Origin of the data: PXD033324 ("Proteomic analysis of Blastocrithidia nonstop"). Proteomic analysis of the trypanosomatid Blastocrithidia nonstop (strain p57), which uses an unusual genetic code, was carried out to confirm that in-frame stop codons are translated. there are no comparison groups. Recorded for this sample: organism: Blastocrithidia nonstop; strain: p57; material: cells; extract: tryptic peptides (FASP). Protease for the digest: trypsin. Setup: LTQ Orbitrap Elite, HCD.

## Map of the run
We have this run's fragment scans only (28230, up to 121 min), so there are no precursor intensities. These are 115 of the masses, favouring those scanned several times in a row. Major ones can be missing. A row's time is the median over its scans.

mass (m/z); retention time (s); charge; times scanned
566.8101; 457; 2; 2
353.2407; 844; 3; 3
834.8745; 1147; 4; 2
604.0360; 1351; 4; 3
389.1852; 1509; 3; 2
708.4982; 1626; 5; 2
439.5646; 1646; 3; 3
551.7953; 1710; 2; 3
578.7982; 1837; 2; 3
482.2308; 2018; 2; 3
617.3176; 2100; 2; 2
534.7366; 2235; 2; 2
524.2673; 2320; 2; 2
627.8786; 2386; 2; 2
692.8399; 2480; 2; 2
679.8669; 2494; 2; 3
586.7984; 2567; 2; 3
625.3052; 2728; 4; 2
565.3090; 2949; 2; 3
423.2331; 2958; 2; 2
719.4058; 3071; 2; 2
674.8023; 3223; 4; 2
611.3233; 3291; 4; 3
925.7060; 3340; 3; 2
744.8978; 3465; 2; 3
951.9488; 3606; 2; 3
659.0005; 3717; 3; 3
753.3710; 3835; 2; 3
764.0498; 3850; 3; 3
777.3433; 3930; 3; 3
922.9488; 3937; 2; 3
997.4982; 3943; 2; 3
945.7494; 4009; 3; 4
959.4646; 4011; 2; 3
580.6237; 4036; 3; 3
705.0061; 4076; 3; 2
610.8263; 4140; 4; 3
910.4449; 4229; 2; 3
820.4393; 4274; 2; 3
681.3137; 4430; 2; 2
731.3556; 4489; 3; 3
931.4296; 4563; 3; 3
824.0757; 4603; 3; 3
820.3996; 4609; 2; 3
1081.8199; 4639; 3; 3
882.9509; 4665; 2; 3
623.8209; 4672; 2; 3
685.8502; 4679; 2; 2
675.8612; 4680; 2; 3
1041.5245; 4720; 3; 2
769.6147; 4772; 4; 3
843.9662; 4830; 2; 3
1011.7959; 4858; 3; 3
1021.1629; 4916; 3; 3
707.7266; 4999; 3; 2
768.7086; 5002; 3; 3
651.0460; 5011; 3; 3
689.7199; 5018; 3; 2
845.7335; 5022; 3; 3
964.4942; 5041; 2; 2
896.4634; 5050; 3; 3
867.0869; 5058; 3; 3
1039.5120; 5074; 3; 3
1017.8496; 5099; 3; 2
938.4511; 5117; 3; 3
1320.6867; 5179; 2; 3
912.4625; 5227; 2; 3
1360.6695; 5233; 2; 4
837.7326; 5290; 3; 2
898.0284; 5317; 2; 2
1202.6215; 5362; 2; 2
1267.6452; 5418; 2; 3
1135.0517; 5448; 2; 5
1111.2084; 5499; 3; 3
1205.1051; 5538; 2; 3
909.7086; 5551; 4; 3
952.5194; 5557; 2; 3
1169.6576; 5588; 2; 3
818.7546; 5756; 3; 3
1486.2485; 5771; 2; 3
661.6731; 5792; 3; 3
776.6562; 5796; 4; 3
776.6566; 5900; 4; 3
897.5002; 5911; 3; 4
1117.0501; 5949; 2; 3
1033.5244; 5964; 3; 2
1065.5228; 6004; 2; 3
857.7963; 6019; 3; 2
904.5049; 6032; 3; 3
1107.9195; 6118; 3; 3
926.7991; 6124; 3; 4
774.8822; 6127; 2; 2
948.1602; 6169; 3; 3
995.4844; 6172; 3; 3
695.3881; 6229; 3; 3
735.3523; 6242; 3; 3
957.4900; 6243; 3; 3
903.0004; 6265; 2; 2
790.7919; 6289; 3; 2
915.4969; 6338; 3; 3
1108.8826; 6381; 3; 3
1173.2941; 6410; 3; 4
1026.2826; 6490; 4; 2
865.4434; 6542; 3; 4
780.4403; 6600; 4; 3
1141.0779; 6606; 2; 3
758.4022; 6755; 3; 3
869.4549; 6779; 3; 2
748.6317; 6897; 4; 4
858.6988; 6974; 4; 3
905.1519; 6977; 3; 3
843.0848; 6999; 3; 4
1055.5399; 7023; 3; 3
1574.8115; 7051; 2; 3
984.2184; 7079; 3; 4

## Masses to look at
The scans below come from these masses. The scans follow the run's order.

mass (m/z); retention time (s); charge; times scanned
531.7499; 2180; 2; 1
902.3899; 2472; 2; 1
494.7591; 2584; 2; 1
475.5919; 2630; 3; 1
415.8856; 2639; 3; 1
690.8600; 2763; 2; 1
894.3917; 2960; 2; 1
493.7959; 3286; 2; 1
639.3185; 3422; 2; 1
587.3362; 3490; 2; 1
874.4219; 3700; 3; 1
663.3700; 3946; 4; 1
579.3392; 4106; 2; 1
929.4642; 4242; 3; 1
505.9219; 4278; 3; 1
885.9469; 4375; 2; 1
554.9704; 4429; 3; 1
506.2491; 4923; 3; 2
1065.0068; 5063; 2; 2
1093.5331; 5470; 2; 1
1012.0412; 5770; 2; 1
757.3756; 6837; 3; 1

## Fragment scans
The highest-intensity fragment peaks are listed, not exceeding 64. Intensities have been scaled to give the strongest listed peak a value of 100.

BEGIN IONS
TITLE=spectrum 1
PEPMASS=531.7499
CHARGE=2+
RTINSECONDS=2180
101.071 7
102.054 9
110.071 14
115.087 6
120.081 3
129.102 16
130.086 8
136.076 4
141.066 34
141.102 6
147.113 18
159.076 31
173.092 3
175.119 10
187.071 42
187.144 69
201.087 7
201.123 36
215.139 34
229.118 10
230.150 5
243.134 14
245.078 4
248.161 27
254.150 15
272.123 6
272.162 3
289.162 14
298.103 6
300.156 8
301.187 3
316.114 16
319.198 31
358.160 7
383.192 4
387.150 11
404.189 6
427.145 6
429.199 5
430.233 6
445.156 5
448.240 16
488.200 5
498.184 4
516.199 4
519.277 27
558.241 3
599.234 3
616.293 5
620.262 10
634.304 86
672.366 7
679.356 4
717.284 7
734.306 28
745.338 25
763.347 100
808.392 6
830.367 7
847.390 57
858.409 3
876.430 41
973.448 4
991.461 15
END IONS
Rank 1: ADLEDAEATK
Est. probability: 0.99
Assignments: y1+ (147.113); y2+ (248.161); y3+ (319.198); y4+ (448.240); y5+ (519.277); y6+ (634.304); y7+ (763.347); y8+ (876.430); y9+ (991.461); b2+ (187.071); b3+ (300.156); b4+ (429.199); y1-H2O+ (129.102); y1-NH3+ (130.086); y2-H2O+ (230.150); y3-H2O+ (301.187); y4-H2O+ (430.233); y6-H2O+ (616.293); y7-H2O+ (745.338); y9-H2O+ (973.448); a2+ (159.076); a3+ (272.162); internal AT (173.092); internal AE (201.087); internal DL-CO (201.123); internal LE-CO (215.139); internal DL (229.118); internal LE (243.134); internal ED (245.078); internal AEA (272.123); internal EDA-H2O (298.103); internal EDA (316.114); internal DLE (358.160); internal DAEA (387.150); internal EDAE (445.156); E immonium (102.054)

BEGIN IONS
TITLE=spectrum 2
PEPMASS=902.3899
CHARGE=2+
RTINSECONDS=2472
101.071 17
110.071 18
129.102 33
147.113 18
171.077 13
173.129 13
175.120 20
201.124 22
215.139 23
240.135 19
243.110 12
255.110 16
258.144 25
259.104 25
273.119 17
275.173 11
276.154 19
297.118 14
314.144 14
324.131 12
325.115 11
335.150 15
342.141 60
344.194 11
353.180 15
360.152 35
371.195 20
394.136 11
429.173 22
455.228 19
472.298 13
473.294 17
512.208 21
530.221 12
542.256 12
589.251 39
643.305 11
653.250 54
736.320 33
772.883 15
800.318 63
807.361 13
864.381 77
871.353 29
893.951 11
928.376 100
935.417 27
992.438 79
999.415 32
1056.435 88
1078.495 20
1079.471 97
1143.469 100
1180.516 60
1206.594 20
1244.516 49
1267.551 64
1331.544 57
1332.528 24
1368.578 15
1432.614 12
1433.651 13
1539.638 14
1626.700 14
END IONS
Rank 1: ISGGGTSTSGAGAFGNM(ox)C(cam)R
Est. probability: 0.99
Assignments: y1+ (175.120); y2+ (335.150); y5+ (653.250); y6+ (800.318); y7+ (871.353); y8+ (928.376); y9+ (999.415); y10+ (1056.435); y11+ (1143.469); y12+ (1244.516); y13+ (1331.544); b2+ (201.124); b3+ (258.144); y5-CH4SO+ (589.251); y6-CH4SO+ (736.320); y7-CH4SO+ (807.361); y8-CH4SO+ (864.381); y9-CH4SO+ (935.417); y10-CH4SO+ (992.438); y11-CH4SO+ (1079.471); y12-CH4SO+ (1180.516); y13-CH4SO+ (1267.551); y18-CH4SO+ (1626.700); b3-H2O+ (240.135); b6-H2O+ (455.228); b7-H2O+ (542.256); b8-H2O+ (643.305); a2+ (173.129); internal SGGG (259.104); internal GGGT (273.119)

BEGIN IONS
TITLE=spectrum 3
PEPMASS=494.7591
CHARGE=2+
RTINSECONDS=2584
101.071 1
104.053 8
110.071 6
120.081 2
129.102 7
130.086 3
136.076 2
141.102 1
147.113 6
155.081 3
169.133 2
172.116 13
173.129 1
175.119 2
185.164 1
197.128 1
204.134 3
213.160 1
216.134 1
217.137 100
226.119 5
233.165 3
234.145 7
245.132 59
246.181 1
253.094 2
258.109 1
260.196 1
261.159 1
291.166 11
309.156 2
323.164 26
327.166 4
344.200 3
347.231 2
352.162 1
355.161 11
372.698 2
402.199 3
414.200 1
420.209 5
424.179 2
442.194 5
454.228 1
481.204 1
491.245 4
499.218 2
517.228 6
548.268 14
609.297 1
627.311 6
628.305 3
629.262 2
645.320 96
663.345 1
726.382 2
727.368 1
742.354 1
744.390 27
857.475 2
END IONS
Rank 1: MIVPGAESGK
Est. probability: 0.99
Assignments: y1+ (147.113); y2+ (204.134); y3+ (291.166); y4+ (420.209); y5+ (491.245); y6+ (548.268); y7+ (645.320); y7++ (323.164); y8+ (744.390); y8++ (372.698); y9+ (857.475); b2+ (245.132); b3+ (344.200); y1-H2O+ (129.102); y1-NH3+ (130.086); y4-H2O+ (402.199); y7-H2O+ (627.311); y8-H2O+ (726.382); y8-NH3+ (727.368); a2+ (217.137); internal PG (155.081); internal VP-CO (169.133); internal IV-CO (185.164); internal VP (197.128); internal IV (213.160); internal PGA (226.119); internal GAE (258.109); internal PGAE (355.161); internal PGAES (442.194); internal PGAESG (499.218); M immonium (104.053)

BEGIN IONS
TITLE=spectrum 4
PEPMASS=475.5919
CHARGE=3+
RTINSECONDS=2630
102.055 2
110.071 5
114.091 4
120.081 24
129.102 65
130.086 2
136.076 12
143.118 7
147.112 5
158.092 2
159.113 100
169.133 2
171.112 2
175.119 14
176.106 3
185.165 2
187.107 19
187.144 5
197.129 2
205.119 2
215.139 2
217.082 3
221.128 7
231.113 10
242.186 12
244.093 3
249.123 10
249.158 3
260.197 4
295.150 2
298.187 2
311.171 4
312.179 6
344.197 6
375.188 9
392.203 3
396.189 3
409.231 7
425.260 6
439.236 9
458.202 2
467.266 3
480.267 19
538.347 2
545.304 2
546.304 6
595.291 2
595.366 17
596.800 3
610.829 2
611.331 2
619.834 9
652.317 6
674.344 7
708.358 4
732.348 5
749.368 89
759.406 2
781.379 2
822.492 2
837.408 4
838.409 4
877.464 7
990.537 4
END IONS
Rank 1: SVFTIKPGDAPHR
Est. probability: 0.99
Assignments: y1+ (175.119); y2+ (312.179); y3+ (409.231); y3++ (205.119); y4+ (480.267); y5+ (595.291); y6+ (652.317); y7+ (749.368); y7++ (375.188); y8+ (877.464); y8++ (439.236); y10++ (546.304); y11++ (619.834); b2+ (187.107); y1-NH3+ (158.092); y2-NH3+ (295.150); y3-NH3+ (392.203); y7-NH3+ (732.348); y11-H2O++ (610.829); a2+ (159.113); internal TI-CO (187.144); internal TI-H2O (197.129); internal TI (215.139); internal FT-CO (221.128); internal FT-H2O (231.113); internal IK (242.186); internal GDA (244.093); internal FT (249.123); H immonium (110.071); F immonium (120.081); y11-H2O++ isotope (611.331)

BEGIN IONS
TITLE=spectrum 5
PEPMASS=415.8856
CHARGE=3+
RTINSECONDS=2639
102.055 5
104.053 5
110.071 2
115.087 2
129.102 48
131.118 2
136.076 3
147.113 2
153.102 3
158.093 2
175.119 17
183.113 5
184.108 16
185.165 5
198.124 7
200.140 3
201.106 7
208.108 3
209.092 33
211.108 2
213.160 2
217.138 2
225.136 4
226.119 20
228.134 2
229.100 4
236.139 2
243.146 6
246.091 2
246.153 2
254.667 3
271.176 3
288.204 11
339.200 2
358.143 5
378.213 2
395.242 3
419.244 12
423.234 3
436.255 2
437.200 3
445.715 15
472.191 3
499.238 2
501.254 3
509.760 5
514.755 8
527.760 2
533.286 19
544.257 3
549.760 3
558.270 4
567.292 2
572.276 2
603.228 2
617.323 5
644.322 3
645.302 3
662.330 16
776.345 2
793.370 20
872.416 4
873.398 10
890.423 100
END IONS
Rank 1: LNKPMENMLR
Est. probability: 0.99
Assignments: y1+ (175.119); y2+ (288.204); y3+ (419.244); y4+ (533.286); y5+ (662.330); y6+ (793.370); y7+ (890.423); y7++ (445.715); y8++ (509.760); b2+ (228.134); y1-NH3+ (158.093); y2-NH3+ (271.176); y5-H2O+ (644.322); y5-NH3+ (645.302); y6-NH3+ (776.345); y7-H2O+ (872.416); y7-NH3+ (873.398); y7-NH3++ (437.200); y8-NH3++ (501.254); y9-NH3++ (558.270); b2-NH3+ (211.108); b3-NH3+ (339.200); b4-NH3+ (436.255); b5-NH3+ (567.292); b9-NH3++ (527.760); a2+ (200.140); internal PM-CO (201.106); internal PM (229.100); internal NK (243.146); internal NM (246.091); internal PME (358.143); internal PMENM (603.228); E immonium (102.055); M immonium (104.053)

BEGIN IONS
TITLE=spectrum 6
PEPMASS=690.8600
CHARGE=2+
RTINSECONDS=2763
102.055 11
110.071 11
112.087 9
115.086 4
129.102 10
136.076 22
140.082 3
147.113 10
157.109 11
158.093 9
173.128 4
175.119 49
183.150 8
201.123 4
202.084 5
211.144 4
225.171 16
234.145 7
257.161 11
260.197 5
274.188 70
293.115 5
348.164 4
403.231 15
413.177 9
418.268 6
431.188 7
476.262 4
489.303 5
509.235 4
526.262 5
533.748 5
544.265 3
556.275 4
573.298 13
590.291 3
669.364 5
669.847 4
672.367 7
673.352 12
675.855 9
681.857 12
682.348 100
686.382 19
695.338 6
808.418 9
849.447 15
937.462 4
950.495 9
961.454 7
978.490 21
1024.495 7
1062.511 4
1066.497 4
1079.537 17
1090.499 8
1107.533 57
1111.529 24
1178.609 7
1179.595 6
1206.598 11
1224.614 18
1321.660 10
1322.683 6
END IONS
Rank 1: RISSEIYEEVR
Est. probability: 0.99
Assignments: y1+ (175.119); y2+ (274.188); y3+ (403.231); y5+ (695.338); y6+ (808.418); y7+ (937.462); y8+ (1024.495); y9+ (1111.529); y10+ (1224.614); b5+ (573.298); b6+ (686.382); b7+ (849.447); b8+ (978.490); b9+ (1107.533); b10+ (1206.598); y1-H2O+ (157.109); y1-NH3+ (158.093); y2-NH3+ (257.161); b6-NH3+ (669.364); b8-NH3+ (961.454); b9-NH3+ (1090.499); a8+ (950.495); a9+ (1079.537); a10+ (1178.609); precursor-H2O++ (681.857); precursor-NH3++ (682.348); internal IS-CO (173.128); internal IS (201.123); internal YE (293.115); E immonium (102.055); R-NH3 immonium (112.087); Y immonium (136.076)

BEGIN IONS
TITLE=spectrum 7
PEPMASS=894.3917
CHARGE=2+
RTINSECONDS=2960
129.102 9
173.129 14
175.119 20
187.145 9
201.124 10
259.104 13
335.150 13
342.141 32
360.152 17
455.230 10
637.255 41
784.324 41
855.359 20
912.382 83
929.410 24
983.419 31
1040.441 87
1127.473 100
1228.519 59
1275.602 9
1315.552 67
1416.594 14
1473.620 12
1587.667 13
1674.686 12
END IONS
Relative to scan 2, the neutral mass is about 16.00 Da lighter. The peaks in common include that scan's b2+, y1+ and y2+. Moved by the same mass: that scan's y5+ to 637.255, y6+ to 784.324, y7+ to 855.359, y8+ to 912.382, y9+ to 983.419.
Rank 1: ISGGGTSTSGAGAFGNMC(cam)R
Est. probability: 0.99
Assignments: y1+ (175.119); y2+ (335.150); y5+ (637.255); y6+ (784.324); y7+ (855.359); y8+ (912.382); y9+ (983.419); y10+ (1040.441); y11+ (1127.473); y12+ (1228.519); y13+ (1315.552); y14+ (1416.594); y15+ (1473.620); y17+ (1587.667); y18+ (1674.686); b2+ (201.124); b6-H2O+ (455.230); a2+ (173.129); internal SGGG (259.104)

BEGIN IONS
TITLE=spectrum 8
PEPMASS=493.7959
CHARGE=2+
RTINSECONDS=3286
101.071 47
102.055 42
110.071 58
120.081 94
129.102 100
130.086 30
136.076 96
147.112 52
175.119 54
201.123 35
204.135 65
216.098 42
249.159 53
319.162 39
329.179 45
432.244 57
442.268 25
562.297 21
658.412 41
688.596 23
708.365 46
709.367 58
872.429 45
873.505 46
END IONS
Rank 1: ISQLILDGK
Est. probability: 0.99
Assignments: y1+ (147.112); y2+ (204.135); y3+ (319.162); y4+ (432.244); y6+ (658.412); y8+ (873.505); b2+ (201.123); b3+ (329.179); b4+ (442.268); y1-H2O+ (129.102); y1-NH3+ (130.086); Q immonium (101.071)

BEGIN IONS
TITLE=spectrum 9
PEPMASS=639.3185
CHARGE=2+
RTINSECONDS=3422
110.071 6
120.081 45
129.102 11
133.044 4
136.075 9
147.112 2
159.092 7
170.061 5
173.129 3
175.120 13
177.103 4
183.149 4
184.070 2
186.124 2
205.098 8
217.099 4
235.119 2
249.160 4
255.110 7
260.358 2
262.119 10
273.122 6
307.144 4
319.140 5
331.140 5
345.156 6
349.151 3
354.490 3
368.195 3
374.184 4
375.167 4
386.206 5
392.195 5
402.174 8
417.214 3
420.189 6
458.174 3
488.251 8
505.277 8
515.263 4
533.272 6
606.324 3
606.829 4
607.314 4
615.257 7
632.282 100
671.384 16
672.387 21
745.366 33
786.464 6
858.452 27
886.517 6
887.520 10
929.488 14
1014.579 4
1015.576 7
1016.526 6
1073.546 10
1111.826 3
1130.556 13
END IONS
Rank 1: FGGSALIPAC(cam)ER
Est. probability: 0.99
Assignments: y1+ (175.120); y5+ (632.282); y6+ (745.366); y7+ (858.452); y8+ (929.488); y9+ (1016.526); y10+ (1073.546); y11+ (1130.556); b2+ (205.098); b3+ (262.119); b4+ (349.151); b5+ (420.189); b6+ (533.272); y5-NH3+ (615.257); b4-H2O+ (331.140); b5-H2O+ (402.174); b6-H2O+ (515.263); a2+ (177.103); a5+ (392.195); a6+ (505.277); internal GGSA (273.122); internal PAC(cam)E (458.174); F immonium (120.081); C(cam) immonium (133.044)

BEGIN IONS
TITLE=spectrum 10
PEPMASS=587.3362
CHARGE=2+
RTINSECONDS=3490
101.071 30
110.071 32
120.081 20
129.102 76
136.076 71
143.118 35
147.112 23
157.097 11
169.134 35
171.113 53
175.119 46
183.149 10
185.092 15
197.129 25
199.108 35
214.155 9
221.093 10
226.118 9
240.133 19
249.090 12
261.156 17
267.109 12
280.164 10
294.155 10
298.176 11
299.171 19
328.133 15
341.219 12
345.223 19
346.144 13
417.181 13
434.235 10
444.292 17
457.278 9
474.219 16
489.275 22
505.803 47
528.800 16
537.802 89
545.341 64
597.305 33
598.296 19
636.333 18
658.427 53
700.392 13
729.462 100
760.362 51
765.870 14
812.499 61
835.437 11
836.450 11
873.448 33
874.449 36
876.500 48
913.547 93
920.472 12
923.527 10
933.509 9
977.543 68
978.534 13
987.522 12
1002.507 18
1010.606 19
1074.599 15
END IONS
Rank 1: VPTM(ox)ALTVGLR
Est. probability: 0.50
Other possibilities: VPTM(ox)ALTVGIR 0.50
Assignments, taking the likeliest candidate: y1+ (175.119); y3+ (345.223); y4+ (444.292); y5+ (545.341); y6+ (658.427); y7+ (729.462); y8+ (876.500); y9+ (977.543); y9++ (489.275); y10+ (1074.599); y10++ (537.802); b2+ (197.129); b3+ (298.176); y8-CH4SO+ (812.499); y9-CH4SO+ (913.547); y9-CH4SO++ (457.278); y10-CH4SO+ (1010.606); y10-CH4SO++ (505.803); y10-H2O++ (528.800); b3-H2O+ (280.164); a2+ (169.134); internal PTM(ox)-H2O (328.133); internal PTM(ox) (346.144); internal PTM(ox)A (417.181)

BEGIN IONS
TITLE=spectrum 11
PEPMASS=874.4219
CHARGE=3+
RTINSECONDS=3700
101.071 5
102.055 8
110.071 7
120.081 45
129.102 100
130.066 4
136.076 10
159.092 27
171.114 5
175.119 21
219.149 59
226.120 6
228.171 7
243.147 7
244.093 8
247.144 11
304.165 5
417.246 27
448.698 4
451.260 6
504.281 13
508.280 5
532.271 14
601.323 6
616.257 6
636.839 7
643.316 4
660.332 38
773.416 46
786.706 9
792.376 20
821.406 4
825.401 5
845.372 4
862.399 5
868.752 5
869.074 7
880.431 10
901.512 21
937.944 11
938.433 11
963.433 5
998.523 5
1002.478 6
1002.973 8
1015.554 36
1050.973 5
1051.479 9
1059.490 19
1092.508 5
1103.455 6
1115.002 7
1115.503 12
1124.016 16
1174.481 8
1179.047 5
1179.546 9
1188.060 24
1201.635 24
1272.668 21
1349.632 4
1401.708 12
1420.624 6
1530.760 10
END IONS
Rank 1: AIKENEEM(ox)QEEAWNKIQDLER at M+2
Est. probability: 0.95
Assignments: y1+ (175.119); y2+ (304.165); y3+ (417.246); y4+ (532.271); y5+ (660.332); y6+ (773.416); y7+ (901.512); y7++ (451.260); y8+ (1015.554); y8++ (508.280); y9+ (1201.635); y9++ (601.323); y10+ (1272.668); y10++ (636.839); y11+ (1401.708); y12+ (1530.760); y8-NH3+ (998.523); Q immonium (101.071); E immonium (102.055); W immonium (159.092)

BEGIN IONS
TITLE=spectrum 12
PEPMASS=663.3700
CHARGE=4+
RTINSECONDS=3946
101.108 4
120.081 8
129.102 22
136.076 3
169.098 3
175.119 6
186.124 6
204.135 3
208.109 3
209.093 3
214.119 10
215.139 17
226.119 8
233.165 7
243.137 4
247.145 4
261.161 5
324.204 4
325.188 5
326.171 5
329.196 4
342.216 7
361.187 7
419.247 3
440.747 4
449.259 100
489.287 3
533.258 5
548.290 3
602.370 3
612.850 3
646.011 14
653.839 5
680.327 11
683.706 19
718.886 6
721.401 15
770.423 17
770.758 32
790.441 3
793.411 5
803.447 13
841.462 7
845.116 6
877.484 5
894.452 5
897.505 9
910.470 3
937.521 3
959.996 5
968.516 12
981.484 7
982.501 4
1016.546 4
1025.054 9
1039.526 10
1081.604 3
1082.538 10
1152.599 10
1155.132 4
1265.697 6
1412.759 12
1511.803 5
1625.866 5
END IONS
Rank 1: KNVFIIGATNRPDVLDPAIMRPGR
Est. probability: 0.90
Assignments: y1+ (175.119); y3+ (329.196); y8+ (897.505); y8++ (449.259); y11++ (612.850); y13++ (718.886); y18++ (968.516); y18+++ (646.011); y19++ (1025.054); y19+++ (683.706); y20++ (1081.604); y20+++ (721.401); y21++ (1155.132); y21+++ (770.423); y22+++ (803.447); y23+++ (841.462); b3+ (342.216); b4+ (489.287); b5+ (602.370); b16++ (877.484); y8-NH3++ (440.747); y18-NH3++ (959.996); y19-NH3++ (1016.546); b2-NH3+ (226.119); b3-H2O+ (324.204); b3-NH3+ (325.188); a1+ (101.108); internal PA (169.098); internal NV-CO (186.124); internal NV (214.119); internal FI-CO (233.165); internal VF (247.145); internal FI (261.161); internal LDP (326.171); internal NVF (361.187); F immonium (120.081); y21+++ isotope (770.758)

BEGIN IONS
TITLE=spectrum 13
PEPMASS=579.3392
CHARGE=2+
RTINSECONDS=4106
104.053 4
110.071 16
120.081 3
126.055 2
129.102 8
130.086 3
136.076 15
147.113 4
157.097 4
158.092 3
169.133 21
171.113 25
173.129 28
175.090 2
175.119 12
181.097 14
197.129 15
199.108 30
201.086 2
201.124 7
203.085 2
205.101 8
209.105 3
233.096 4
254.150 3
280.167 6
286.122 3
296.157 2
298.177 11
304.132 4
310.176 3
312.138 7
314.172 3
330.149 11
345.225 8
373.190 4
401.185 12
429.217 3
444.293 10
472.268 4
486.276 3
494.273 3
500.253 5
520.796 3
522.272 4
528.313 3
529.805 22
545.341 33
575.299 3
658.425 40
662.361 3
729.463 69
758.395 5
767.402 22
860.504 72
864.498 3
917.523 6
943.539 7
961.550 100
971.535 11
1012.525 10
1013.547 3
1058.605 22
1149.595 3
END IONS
Rank 1: VPTMALTVGLR
Est. probability: 0.50
Other possibilities: VPTMALTVGIR 0.50
Assignments, taking the likeliest candidate: y1+ (175.119); y3+ (345.225); y4+ (444.293); y5+ (545.341); y6+ (658.425); y7+ (729.463); y8+ (860.504); y9+ (961.550); y10+ (1058.605); y10++ (529.805); b2+ (197.129); b3+ (298.177); b4+ (429.217); b5+ (500.253); y1-NH3+ (158.092); y5-NH3+ (528.313); y9-H2O+ (943.539); y10-H2O++ (520.796); b3-H2O+ (280.167); a2+ (169.133); internal VG-CO (129.102); internal VG (157.097); internal GL (171.113); internal TV-CO (173.129); internal MA-CO (175.090); internal PT-H2O (181.097); internal PT (199.108); internal TV (201.124); internal MA (203.085); internal TM-CO (205.101); internal TM (233.096); internal TMA-H2O (286.122); internal TMA (304.132); internal PTM-H2O (312.138); internal PTM (330.149); internal PTMA (401.185); M immonium (104.053)

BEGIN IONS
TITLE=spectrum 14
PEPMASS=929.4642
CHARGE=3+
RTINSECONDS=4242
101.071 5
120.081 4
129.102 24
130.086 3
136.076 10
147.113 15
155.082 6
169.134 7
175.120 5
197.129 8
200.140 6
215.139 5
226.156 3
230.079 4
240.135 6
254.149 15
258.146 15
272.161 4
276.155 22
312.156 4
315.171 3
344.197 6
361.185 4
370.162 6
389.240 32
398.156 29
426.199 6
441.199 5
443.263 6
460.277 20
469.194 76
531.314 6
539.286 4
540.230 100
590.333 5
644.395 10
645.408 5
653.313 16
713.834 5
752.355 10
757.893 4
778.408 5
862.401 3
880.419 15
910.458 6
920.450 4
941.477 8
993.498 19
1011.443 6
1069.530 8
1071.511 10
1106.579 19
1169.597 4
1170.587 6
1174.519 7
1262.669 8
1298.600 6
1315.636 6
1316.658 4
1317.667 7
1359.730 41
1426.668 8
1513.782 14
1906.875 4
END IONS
Rank 1: KSQVFSTYQDNQPGVLIQVYEGER at M+1
Est. probability: 0.99
Assignments: y1+ (175.120); y3+ (361.185); y6+ (752.355); y7+ (880.419); y8+ (993.498); y9+ (1106.579); y11+ (1262.669); y12+ (1359.730); b3+ (344.197); b4+ (443.263); b5+ (590.333); b7+ (778.408); b8+ (941.477); b9+ (1069.530); b11+ (1298.600); b12+ (1426.668); b12++ (713.834); y7-H2O+ (862.401); internal PGV (254.149); Q immonium (101.071); F immonium (120.081); Y immonium (136.076)

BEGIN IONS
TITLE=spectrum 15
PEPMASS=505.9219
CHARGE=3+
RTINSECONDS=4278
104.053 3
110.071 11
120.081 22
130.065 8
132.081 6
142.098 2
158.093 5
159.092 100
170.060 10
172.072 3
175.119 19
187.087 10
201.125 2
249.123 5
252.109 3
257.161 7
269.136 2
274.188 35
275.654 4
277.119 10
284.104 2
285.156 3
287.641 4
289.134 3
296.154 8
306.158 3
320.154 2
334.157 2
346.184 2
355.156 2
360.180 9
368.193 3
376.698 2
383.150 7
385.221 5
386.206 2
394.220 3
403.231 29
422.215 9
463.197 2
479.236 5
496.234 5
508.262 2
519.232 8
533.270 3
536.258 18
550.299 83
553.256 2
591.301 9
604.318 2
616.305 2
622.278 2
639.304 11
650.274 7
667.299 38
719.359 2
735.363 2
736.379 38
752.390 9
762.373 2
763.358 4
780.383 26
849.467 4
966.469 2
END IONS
Rank 1: NGLHGGMLWFEVR
Est. probability: 0.99
Assignments: y1+ (175.119); y2+ (274.188); y3+ (403.231); y4+ (550.299); y4++ (275.654); y5+ (736.379); y6+ (849.467); y10++ (616.305); b2+ (172.072); b3+ (285.156); b4+ (422.215); b5+ (479.236); b6+ (536.258); b7+ (667.299); b7++ (334.157); b8+ (780.383); b9+ (966.469); y1-NH3+ (158.093); y3-H2O+ (385.221); y3-NH3+ (386.206); y4-NH3+ (533.270); y5-NH3+ (719.359); y5-NH3++ (360.180); b6-NH3+ (519.232); b7-NH3+ (650.274); b8-H2O+ (762.373); b8-NH3+ (763.358); a3+ (257.161); a4+ (394.220); a6+ (508.262); a7+ (639.304); a8+ (752.390); internal FE-CO (249.123); internal HGG (252.109); internal FE (277.119); internal HGGM (383.150); internal WFE (463.197); M immonium (104.053); H immonium (110.071); F immonium (120.081); W immonium (159.092)

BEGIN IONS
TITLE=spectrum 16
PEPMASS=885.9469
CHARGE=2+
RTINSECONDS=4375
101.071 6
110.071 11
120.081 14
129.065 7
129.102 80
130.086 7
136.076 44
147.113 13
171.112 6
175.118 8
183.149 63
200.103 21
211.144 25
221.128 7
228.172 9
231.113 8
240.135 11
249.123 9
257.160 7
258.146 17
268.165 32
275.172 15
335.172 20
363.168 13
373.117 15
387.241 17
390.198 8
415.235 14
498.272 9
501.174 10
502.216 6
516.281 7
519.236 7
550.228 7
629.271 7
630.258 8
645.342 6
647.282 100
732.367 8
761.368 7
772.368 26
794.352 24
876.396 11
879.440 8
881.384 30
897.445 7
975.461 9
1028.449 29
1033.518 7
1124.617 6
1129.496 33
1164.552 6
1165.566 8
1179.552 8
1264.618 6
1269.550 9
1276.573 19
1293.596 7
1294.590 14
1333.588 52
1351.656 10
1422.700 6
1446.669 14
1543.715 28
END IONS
Rank 1: KVPLGFTFSFPC(cam)DQK
Est. probability: 0.99
Assignments: y1+ (147.113); y2+ (275.172); y3+ (390.198); y4+ (550.228); y5+ (647.282); y6+ (794.352); y7+ (881.384); y8+ (1028.449); y9+ (1129.496); y10+ (1276.573); y11+ (1333.588); y12+ (1446.669); y13+ (1543.715); y13++ (772.368); b2+ (228.172); b10+ (1124.617); y1-H2O+ (129.102); y1-NH3+ (130.086); y2-H2O+ (257.160); y2-NH3+ (258.146); y5-H2O+ (629.271); y5-NH3+ (630.258); b2-NH3+ (211.144); internal LG (171.112); internal FT-CO (221.128); internal FT-H2O (231.113); internal FT (249.123); internal PLG (268.165); internal PC(cam)D (373.117); internal PLGF (415.235); internal PC(cam)DQ (501.174); internal PLGFT (516.281); Q immonium (101.071); F immonium (120.081)

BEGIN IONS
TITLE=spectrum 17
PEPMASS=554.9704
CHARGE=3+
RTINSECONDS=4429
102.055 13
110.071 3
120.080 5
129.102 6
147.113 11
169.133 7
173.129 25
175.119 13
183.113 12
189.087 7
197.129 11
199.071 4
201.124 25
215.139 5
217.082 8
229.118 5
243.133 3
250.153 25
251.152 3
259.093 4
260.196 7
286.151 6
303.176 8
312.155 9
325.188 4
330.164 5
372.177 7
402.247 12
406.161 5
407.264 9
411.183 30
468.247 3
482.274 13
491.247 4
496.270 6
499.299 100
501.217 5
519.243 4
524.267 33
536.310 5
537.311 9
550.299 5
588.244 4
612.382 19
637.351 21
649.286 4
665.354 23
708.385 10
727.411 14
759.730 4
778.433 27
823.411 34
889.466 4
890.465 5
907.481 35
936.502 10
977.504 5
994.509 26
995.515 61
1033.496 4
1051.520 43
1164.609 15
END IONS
Rank 1: C(cam)LHLIADLDIPVQR
Est. probability: 0.99
Assignments: y1+ (175.119); y2+ (303.176); y3+ (402.247); y4+ (499.299); y4++ (250.153); y5+ (612.382); y6+ (727.411); b3+ (411.183); b4+ (524.267); b5+ (637.351); b6+ (708.385); b7+ (823.411); b8+ (936.502); b9+ (1051.520); b10+ (1164.609); y2-NH3+ (286.151); y4-NH3+ (482.274); a4+ (496.270); internal PV-CO (169.133); internal PV (197.129); internal DL-CO (201.124); internal DL (229.118); internal LH (251.152); internal PVQ (325.188); H immonium (110.071)

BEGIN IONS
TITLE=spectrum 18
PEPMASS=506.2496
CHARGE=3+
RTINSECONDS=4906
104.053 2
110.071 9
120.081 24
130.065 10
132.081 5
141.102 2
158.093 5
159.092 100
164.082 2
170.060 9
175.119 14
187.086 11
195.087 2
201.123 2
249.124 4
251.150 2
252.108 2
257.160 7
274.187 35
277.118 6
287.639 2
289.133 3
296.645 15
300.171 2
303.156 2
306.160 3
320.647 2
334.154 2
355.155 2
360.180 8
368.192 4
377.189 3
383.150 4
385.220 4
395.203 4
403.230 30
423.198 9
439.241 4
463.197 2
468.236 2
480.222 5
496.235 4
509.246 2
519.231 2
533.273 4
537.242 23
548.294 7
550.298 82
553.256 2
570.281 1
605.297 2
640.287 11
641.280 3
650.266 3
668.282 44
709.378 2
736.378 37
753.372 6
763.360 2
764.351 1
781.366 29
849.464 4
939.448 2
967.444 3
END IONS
Against scan 15, the neutral mass is about 0.98 Da heavier. Recurring here: scan 15's y1+, y2+, y3+, y4+, y5+ and y6+. Moved by the same mass: that scan's b4+ to 423.198, b5+ to 480.222, b6+ to 537.242, b7+ to 668.282, b8+ to 781.366.
Rank 1: N(deam)GLHGGMLWFEVR
Est. probability: 0.98
Assignments: y1+ (175.119); y2+ (274.187); y3+ (403.230); y4+ (550.298); y5+ (736.378); y6+ (849.464); b4+ (423.198); b5+ (480.222); b6+ (537.242); b7+ (668.282); b8+ (781.366); b9+ (967.444); y1-NH3+ (158.093); y2-NH3+ (257.160); y3-H2O+ (385.220); y4-NH3+ (533.273); y5-NH3++ (360.180); b5-NH3+ (463.197); b6-H2O+ (519.231); b7-H2O+ (650.266); b8-H2O+ (763.360); a4+ (395.203); a6+ (509.246); a7+ (640.287); a8+ (753.372); a9+ (939.448); internal HG (195.087); internal FE-CO (249.124); internal LH (251.150); internal HGG (252.108); internal FE (277.118); internal LW (300.171); internal WF-CO (306.160); internal WF (334.154); internal HGGM (383.150); M immonium (104.053); H immonium (110.071); F immonium (120.081); W immonium (159.092)

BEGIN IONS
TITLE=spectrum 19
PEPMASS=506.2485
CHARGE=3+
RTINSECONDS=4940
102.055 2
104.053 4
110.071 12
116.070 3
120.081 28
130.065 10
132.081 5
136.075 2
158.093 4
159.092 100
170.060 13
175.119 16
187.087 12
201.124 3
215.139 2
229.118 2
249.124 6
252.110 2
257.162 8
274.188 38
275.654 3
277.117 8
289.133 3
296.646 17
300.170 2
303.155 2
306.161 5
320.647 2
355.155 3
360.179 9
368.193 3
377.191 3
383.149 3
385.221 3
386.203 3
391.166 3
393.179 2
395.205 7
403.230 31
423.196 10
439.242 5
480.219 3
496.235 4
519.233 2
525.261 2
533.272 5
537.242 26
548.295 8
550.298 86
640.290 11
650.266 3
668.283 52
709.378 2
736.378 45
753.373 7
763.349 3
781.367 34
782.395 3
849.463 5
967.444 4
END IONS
Same precursor as scan 18. The peaks in common include that scan's b8+, b9+, y1+, y2+, y3+, y4+, y5+ and y6+.
Rank 1: N(deam)GLHGGMLWFEVR
Est. probability: 0.98
Assignments: y1+ (175.119); y2+ (274.188); y3+ (403.230); y4+ (550.298); y4++ (275.654); y5+ (736.378); y6+ (849.463); b4+ (423.196); b5+ (480.219); b6+ (537.242); b7+ (668.283); b8+ (781.367); b9+ (967.444); y1-NH3+ (158.093); y2-NH3+ (257.162); y3-H2O+ (385.221); y3-NH3+ (386.203); y4-NH3+ (533.272); y5-NH3++ (360.179); b6-H2O+ (519.233); b7-H2O+ (650.266); b8-H2O+ (763.349); a4+ (395.205); a7+ (640.290); a8+ (753.373); internal EV-CO (201.124); internal EV (229.118); internal FE-CO (249.124); internal HGG (252.110); internal FE (277.117); internal LW (300.170); internal HGGM (383.149); E immonium (102.055); M immonium (104.053); H immonium (110.071); F immonium (120.081); W immonium (159.092)

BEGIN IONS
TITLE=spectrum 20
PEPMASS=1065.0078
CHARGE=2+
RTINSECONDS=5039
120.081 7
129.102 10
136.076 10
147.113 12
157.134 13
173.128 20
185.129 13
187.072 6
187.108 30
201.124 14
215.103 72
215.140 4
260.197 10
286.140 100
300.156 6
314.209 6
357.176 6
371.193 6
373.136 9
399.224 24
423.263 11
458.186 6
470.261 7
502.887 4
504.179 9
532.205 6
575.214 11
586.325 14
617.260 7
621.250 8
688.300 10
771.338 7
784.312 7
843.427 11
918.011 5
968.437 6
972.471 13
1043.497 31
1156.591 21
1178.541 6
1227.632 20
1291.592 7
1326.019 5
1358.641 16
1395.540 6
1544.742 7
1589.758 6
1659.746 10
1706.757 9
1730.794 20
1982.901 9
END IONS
Rank 1: DVAIADGEMAIAEEQYYIK
Est. probability: 0.99
Assignments: y1+ (147.113); y2+ (260.197); y3+ (423.263); y4+ (586.325); y6+ (843.427); y7+ (972.471); y8+ (1043.497); y9+ (1156.591); y10+ (1227.632); y13+ (1544.742); y14+ (1659.746); y15+ (1730.794); b2+ (215.103); b3+ (286.140); b4+ (399.224); b5+ (470.261); b16+ (1706.757); b18+ (1982.901); y1-H2O+ (129.102); a2+ (187.108); internal AI-CO (157.134); internal AI (185.129); internal AD (187.072); internal IAD (300.156); internal IADG (357.176); internal AIAD (371.193); internal ADGE (373.136); internal AEEQ (458.186); Y immonium (136.076)

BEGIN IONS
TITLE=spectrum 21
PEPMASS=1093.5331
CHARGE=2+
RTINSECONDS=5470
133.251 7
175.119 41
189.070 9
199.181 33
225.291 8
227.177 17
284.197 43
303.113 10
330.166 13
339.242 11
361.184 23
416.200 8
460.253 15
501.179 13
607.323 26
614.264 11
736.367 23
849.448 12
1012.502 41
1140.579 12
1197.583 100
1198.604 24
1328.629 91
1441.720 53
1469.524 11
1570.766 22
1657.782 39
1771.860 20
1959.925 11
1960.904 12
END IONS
Rank 1: LIGMNSELMGQYIEFVADR
Est. probability: 0.99
Assignments: y1+ (175.119); y3+ (361.184); y4+ (460.253); y5+ (607.323); y6+ (736.367); y7+ (849.448); y8+ (1012.502); y9+ (1140.579); y10+ (1197.583); y11+ (1328.629); y12+ (1441.720); y13+ (1570.766); y14+ (1657.782); y15+ (1771.860); y17+ (1959.925); b2+ (227.177); b3+ (284.197); a2+ (199.181); internal GM (189.070); internal GMN (303.113); internal SEL (330.166); internal IGMN (416.200)

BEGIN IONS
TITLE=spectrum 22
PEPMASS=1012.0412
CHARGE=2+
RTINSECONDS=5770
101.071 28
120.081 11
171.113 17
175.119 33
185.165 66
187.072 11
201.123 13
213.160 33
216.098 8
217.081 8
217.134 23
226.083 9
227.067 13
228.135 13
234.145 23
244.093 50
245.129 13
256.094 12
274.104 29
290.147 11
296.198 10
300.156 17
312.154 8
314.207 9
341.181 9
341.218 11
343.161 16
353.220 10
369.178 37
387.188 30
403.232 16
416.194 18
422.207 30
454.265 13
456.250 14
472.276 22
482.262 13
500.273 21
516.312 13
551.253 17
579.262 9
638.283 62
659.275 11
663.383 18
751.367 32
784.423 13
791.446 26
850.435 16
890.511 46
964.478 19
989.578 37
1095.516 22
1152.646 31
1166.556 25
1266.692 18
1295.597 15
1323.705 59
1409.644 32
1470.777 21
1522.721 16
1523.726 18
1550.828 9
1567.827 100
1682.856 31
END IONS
Rank 1: LVQDPFGNYVVQFILDR
Est. probability: 0.90
Assignments: y1+ (175.119); y2+ (290.147); y3+ (403.232); y4+ (516.312); y5+ (663.383); y6+ (791.446); y7+ (890.511); y8+ (989.578); y9+ (1152.646); y10+ (1266.692); y11+ (1323.705); y12+ (1470.777); y13+ (1567.827); y13++ (784.423); y14+ (1682.856); b2+ (213.160); b3+ (341.218); b4+ (456.250); a2+ (185.165); internal QD-CO (216.098); internal PF-CO (217.134); internal VQ (228.135); internal QD (244.093); internal PF (245.129); internal VQD (343.161); internal PFGN (416.194); Q immonium (101.071); F immonium (120.081)

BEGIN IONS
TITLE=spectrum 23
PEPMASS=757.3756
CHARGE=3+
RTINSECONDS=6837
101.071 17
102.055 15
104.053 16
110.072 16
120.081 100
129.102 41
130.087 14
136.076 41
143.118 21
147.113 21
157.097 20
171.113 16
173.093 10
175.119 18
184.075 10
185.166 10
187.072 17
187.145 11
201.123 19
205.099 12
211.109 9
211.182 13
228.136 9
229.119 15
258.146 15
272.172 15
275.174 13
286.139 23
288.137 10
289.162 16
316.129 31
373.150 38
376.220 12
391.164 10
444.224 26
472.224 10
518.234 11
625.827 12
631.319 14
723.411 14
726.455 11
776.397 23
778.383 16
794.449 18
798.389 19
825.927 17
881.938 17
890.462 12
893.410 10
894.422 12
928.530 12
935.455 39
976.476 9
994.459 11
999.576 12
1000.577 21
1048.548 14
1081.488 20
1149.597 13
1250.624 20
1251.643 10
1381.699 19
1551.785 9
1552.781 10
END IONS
Rank 1: EGFGVQTGLMTTIHSYTATQK
Est. probability: 0.99
Assignments: y1+ (147.113); y2+ (275.174); y3+ (376.220); y7+ (798.389); y8+ (935.455); y9+ (1048.548); y10+ (1149.597); y11+ (1250.624); y11++ (625.827); y12+ (1381.699); y14+ (1551.785); y14++ (776.397); b2+ (187.072); b4+ (391.164); y1-H2O+ (129.102); y1-NH3+ (130.087); y2-NH3+ (258.146); y16-H2O++ (881.938); b3-H2O+ (316.129); b4-H2O+ (373.150); b5-H2O+ (472.224); a1+ (102.055); internal GL-CO (143.118); internal GV (157.097); internal GL (171.113); internal TA (173.093); internal GF (205.099); internal VQ (228.136); Q immonium (101.071); M immonium (104.053); H immonium (110.072); F immonium (120.081); Y immonium (136.076); y14+ isotope (1552.781)

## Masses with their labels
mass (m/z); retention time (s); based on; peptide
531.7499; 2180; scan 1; ADLEDAEATK
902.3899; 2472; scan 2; ISGGGTSTSGAGAFGNM(ox)C(cam)R
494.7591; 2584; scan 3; MIVPGAESGK
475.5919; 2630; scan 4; SVFTIKPGDAPHR
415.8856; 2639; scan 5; LNKPMENMLR
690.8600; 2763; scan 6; RISSEIYEEVR
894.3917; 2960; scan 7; ISGGGTSTSGAGAFGNMC(cam)R
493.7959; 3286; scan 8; ISQLILDGK
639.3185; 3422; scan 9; FGGSALIPAC(cam)ER
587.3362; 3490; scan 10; VPTM(ox)ALTVGLR (I or L uncertain)
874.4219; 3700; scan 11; AIKENEEM(ox)QEEAWNKIQDLER at M+2
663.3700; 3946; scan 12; KNVFIIGATNRPDVLDPAIMRPGR
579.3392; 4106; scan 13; VPTMALTVGLR (I or L uncertain)
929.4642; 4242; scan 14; KSQVFSTYQDNQPGVLIQVYEGER at M+1
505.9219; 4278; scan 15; NGLHGGMLWFEVR
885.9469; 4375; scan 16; KVPLGFTFSFPC(cam)DQK
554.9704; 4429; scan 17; C(cam)LHLIADLDIPVQR
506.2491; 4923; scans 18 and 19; N(deam)GLHGGMLWFEVR
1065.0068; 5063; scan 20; DVAIADGEMAIAEEQYYIK
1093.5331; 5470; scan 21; LIGMNSELMGQYIEFVADR
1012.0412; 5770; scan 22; LVQDPFGNYVVQFILDR
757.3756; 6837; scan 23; EGFGVQTGLMTTIHSYTATQK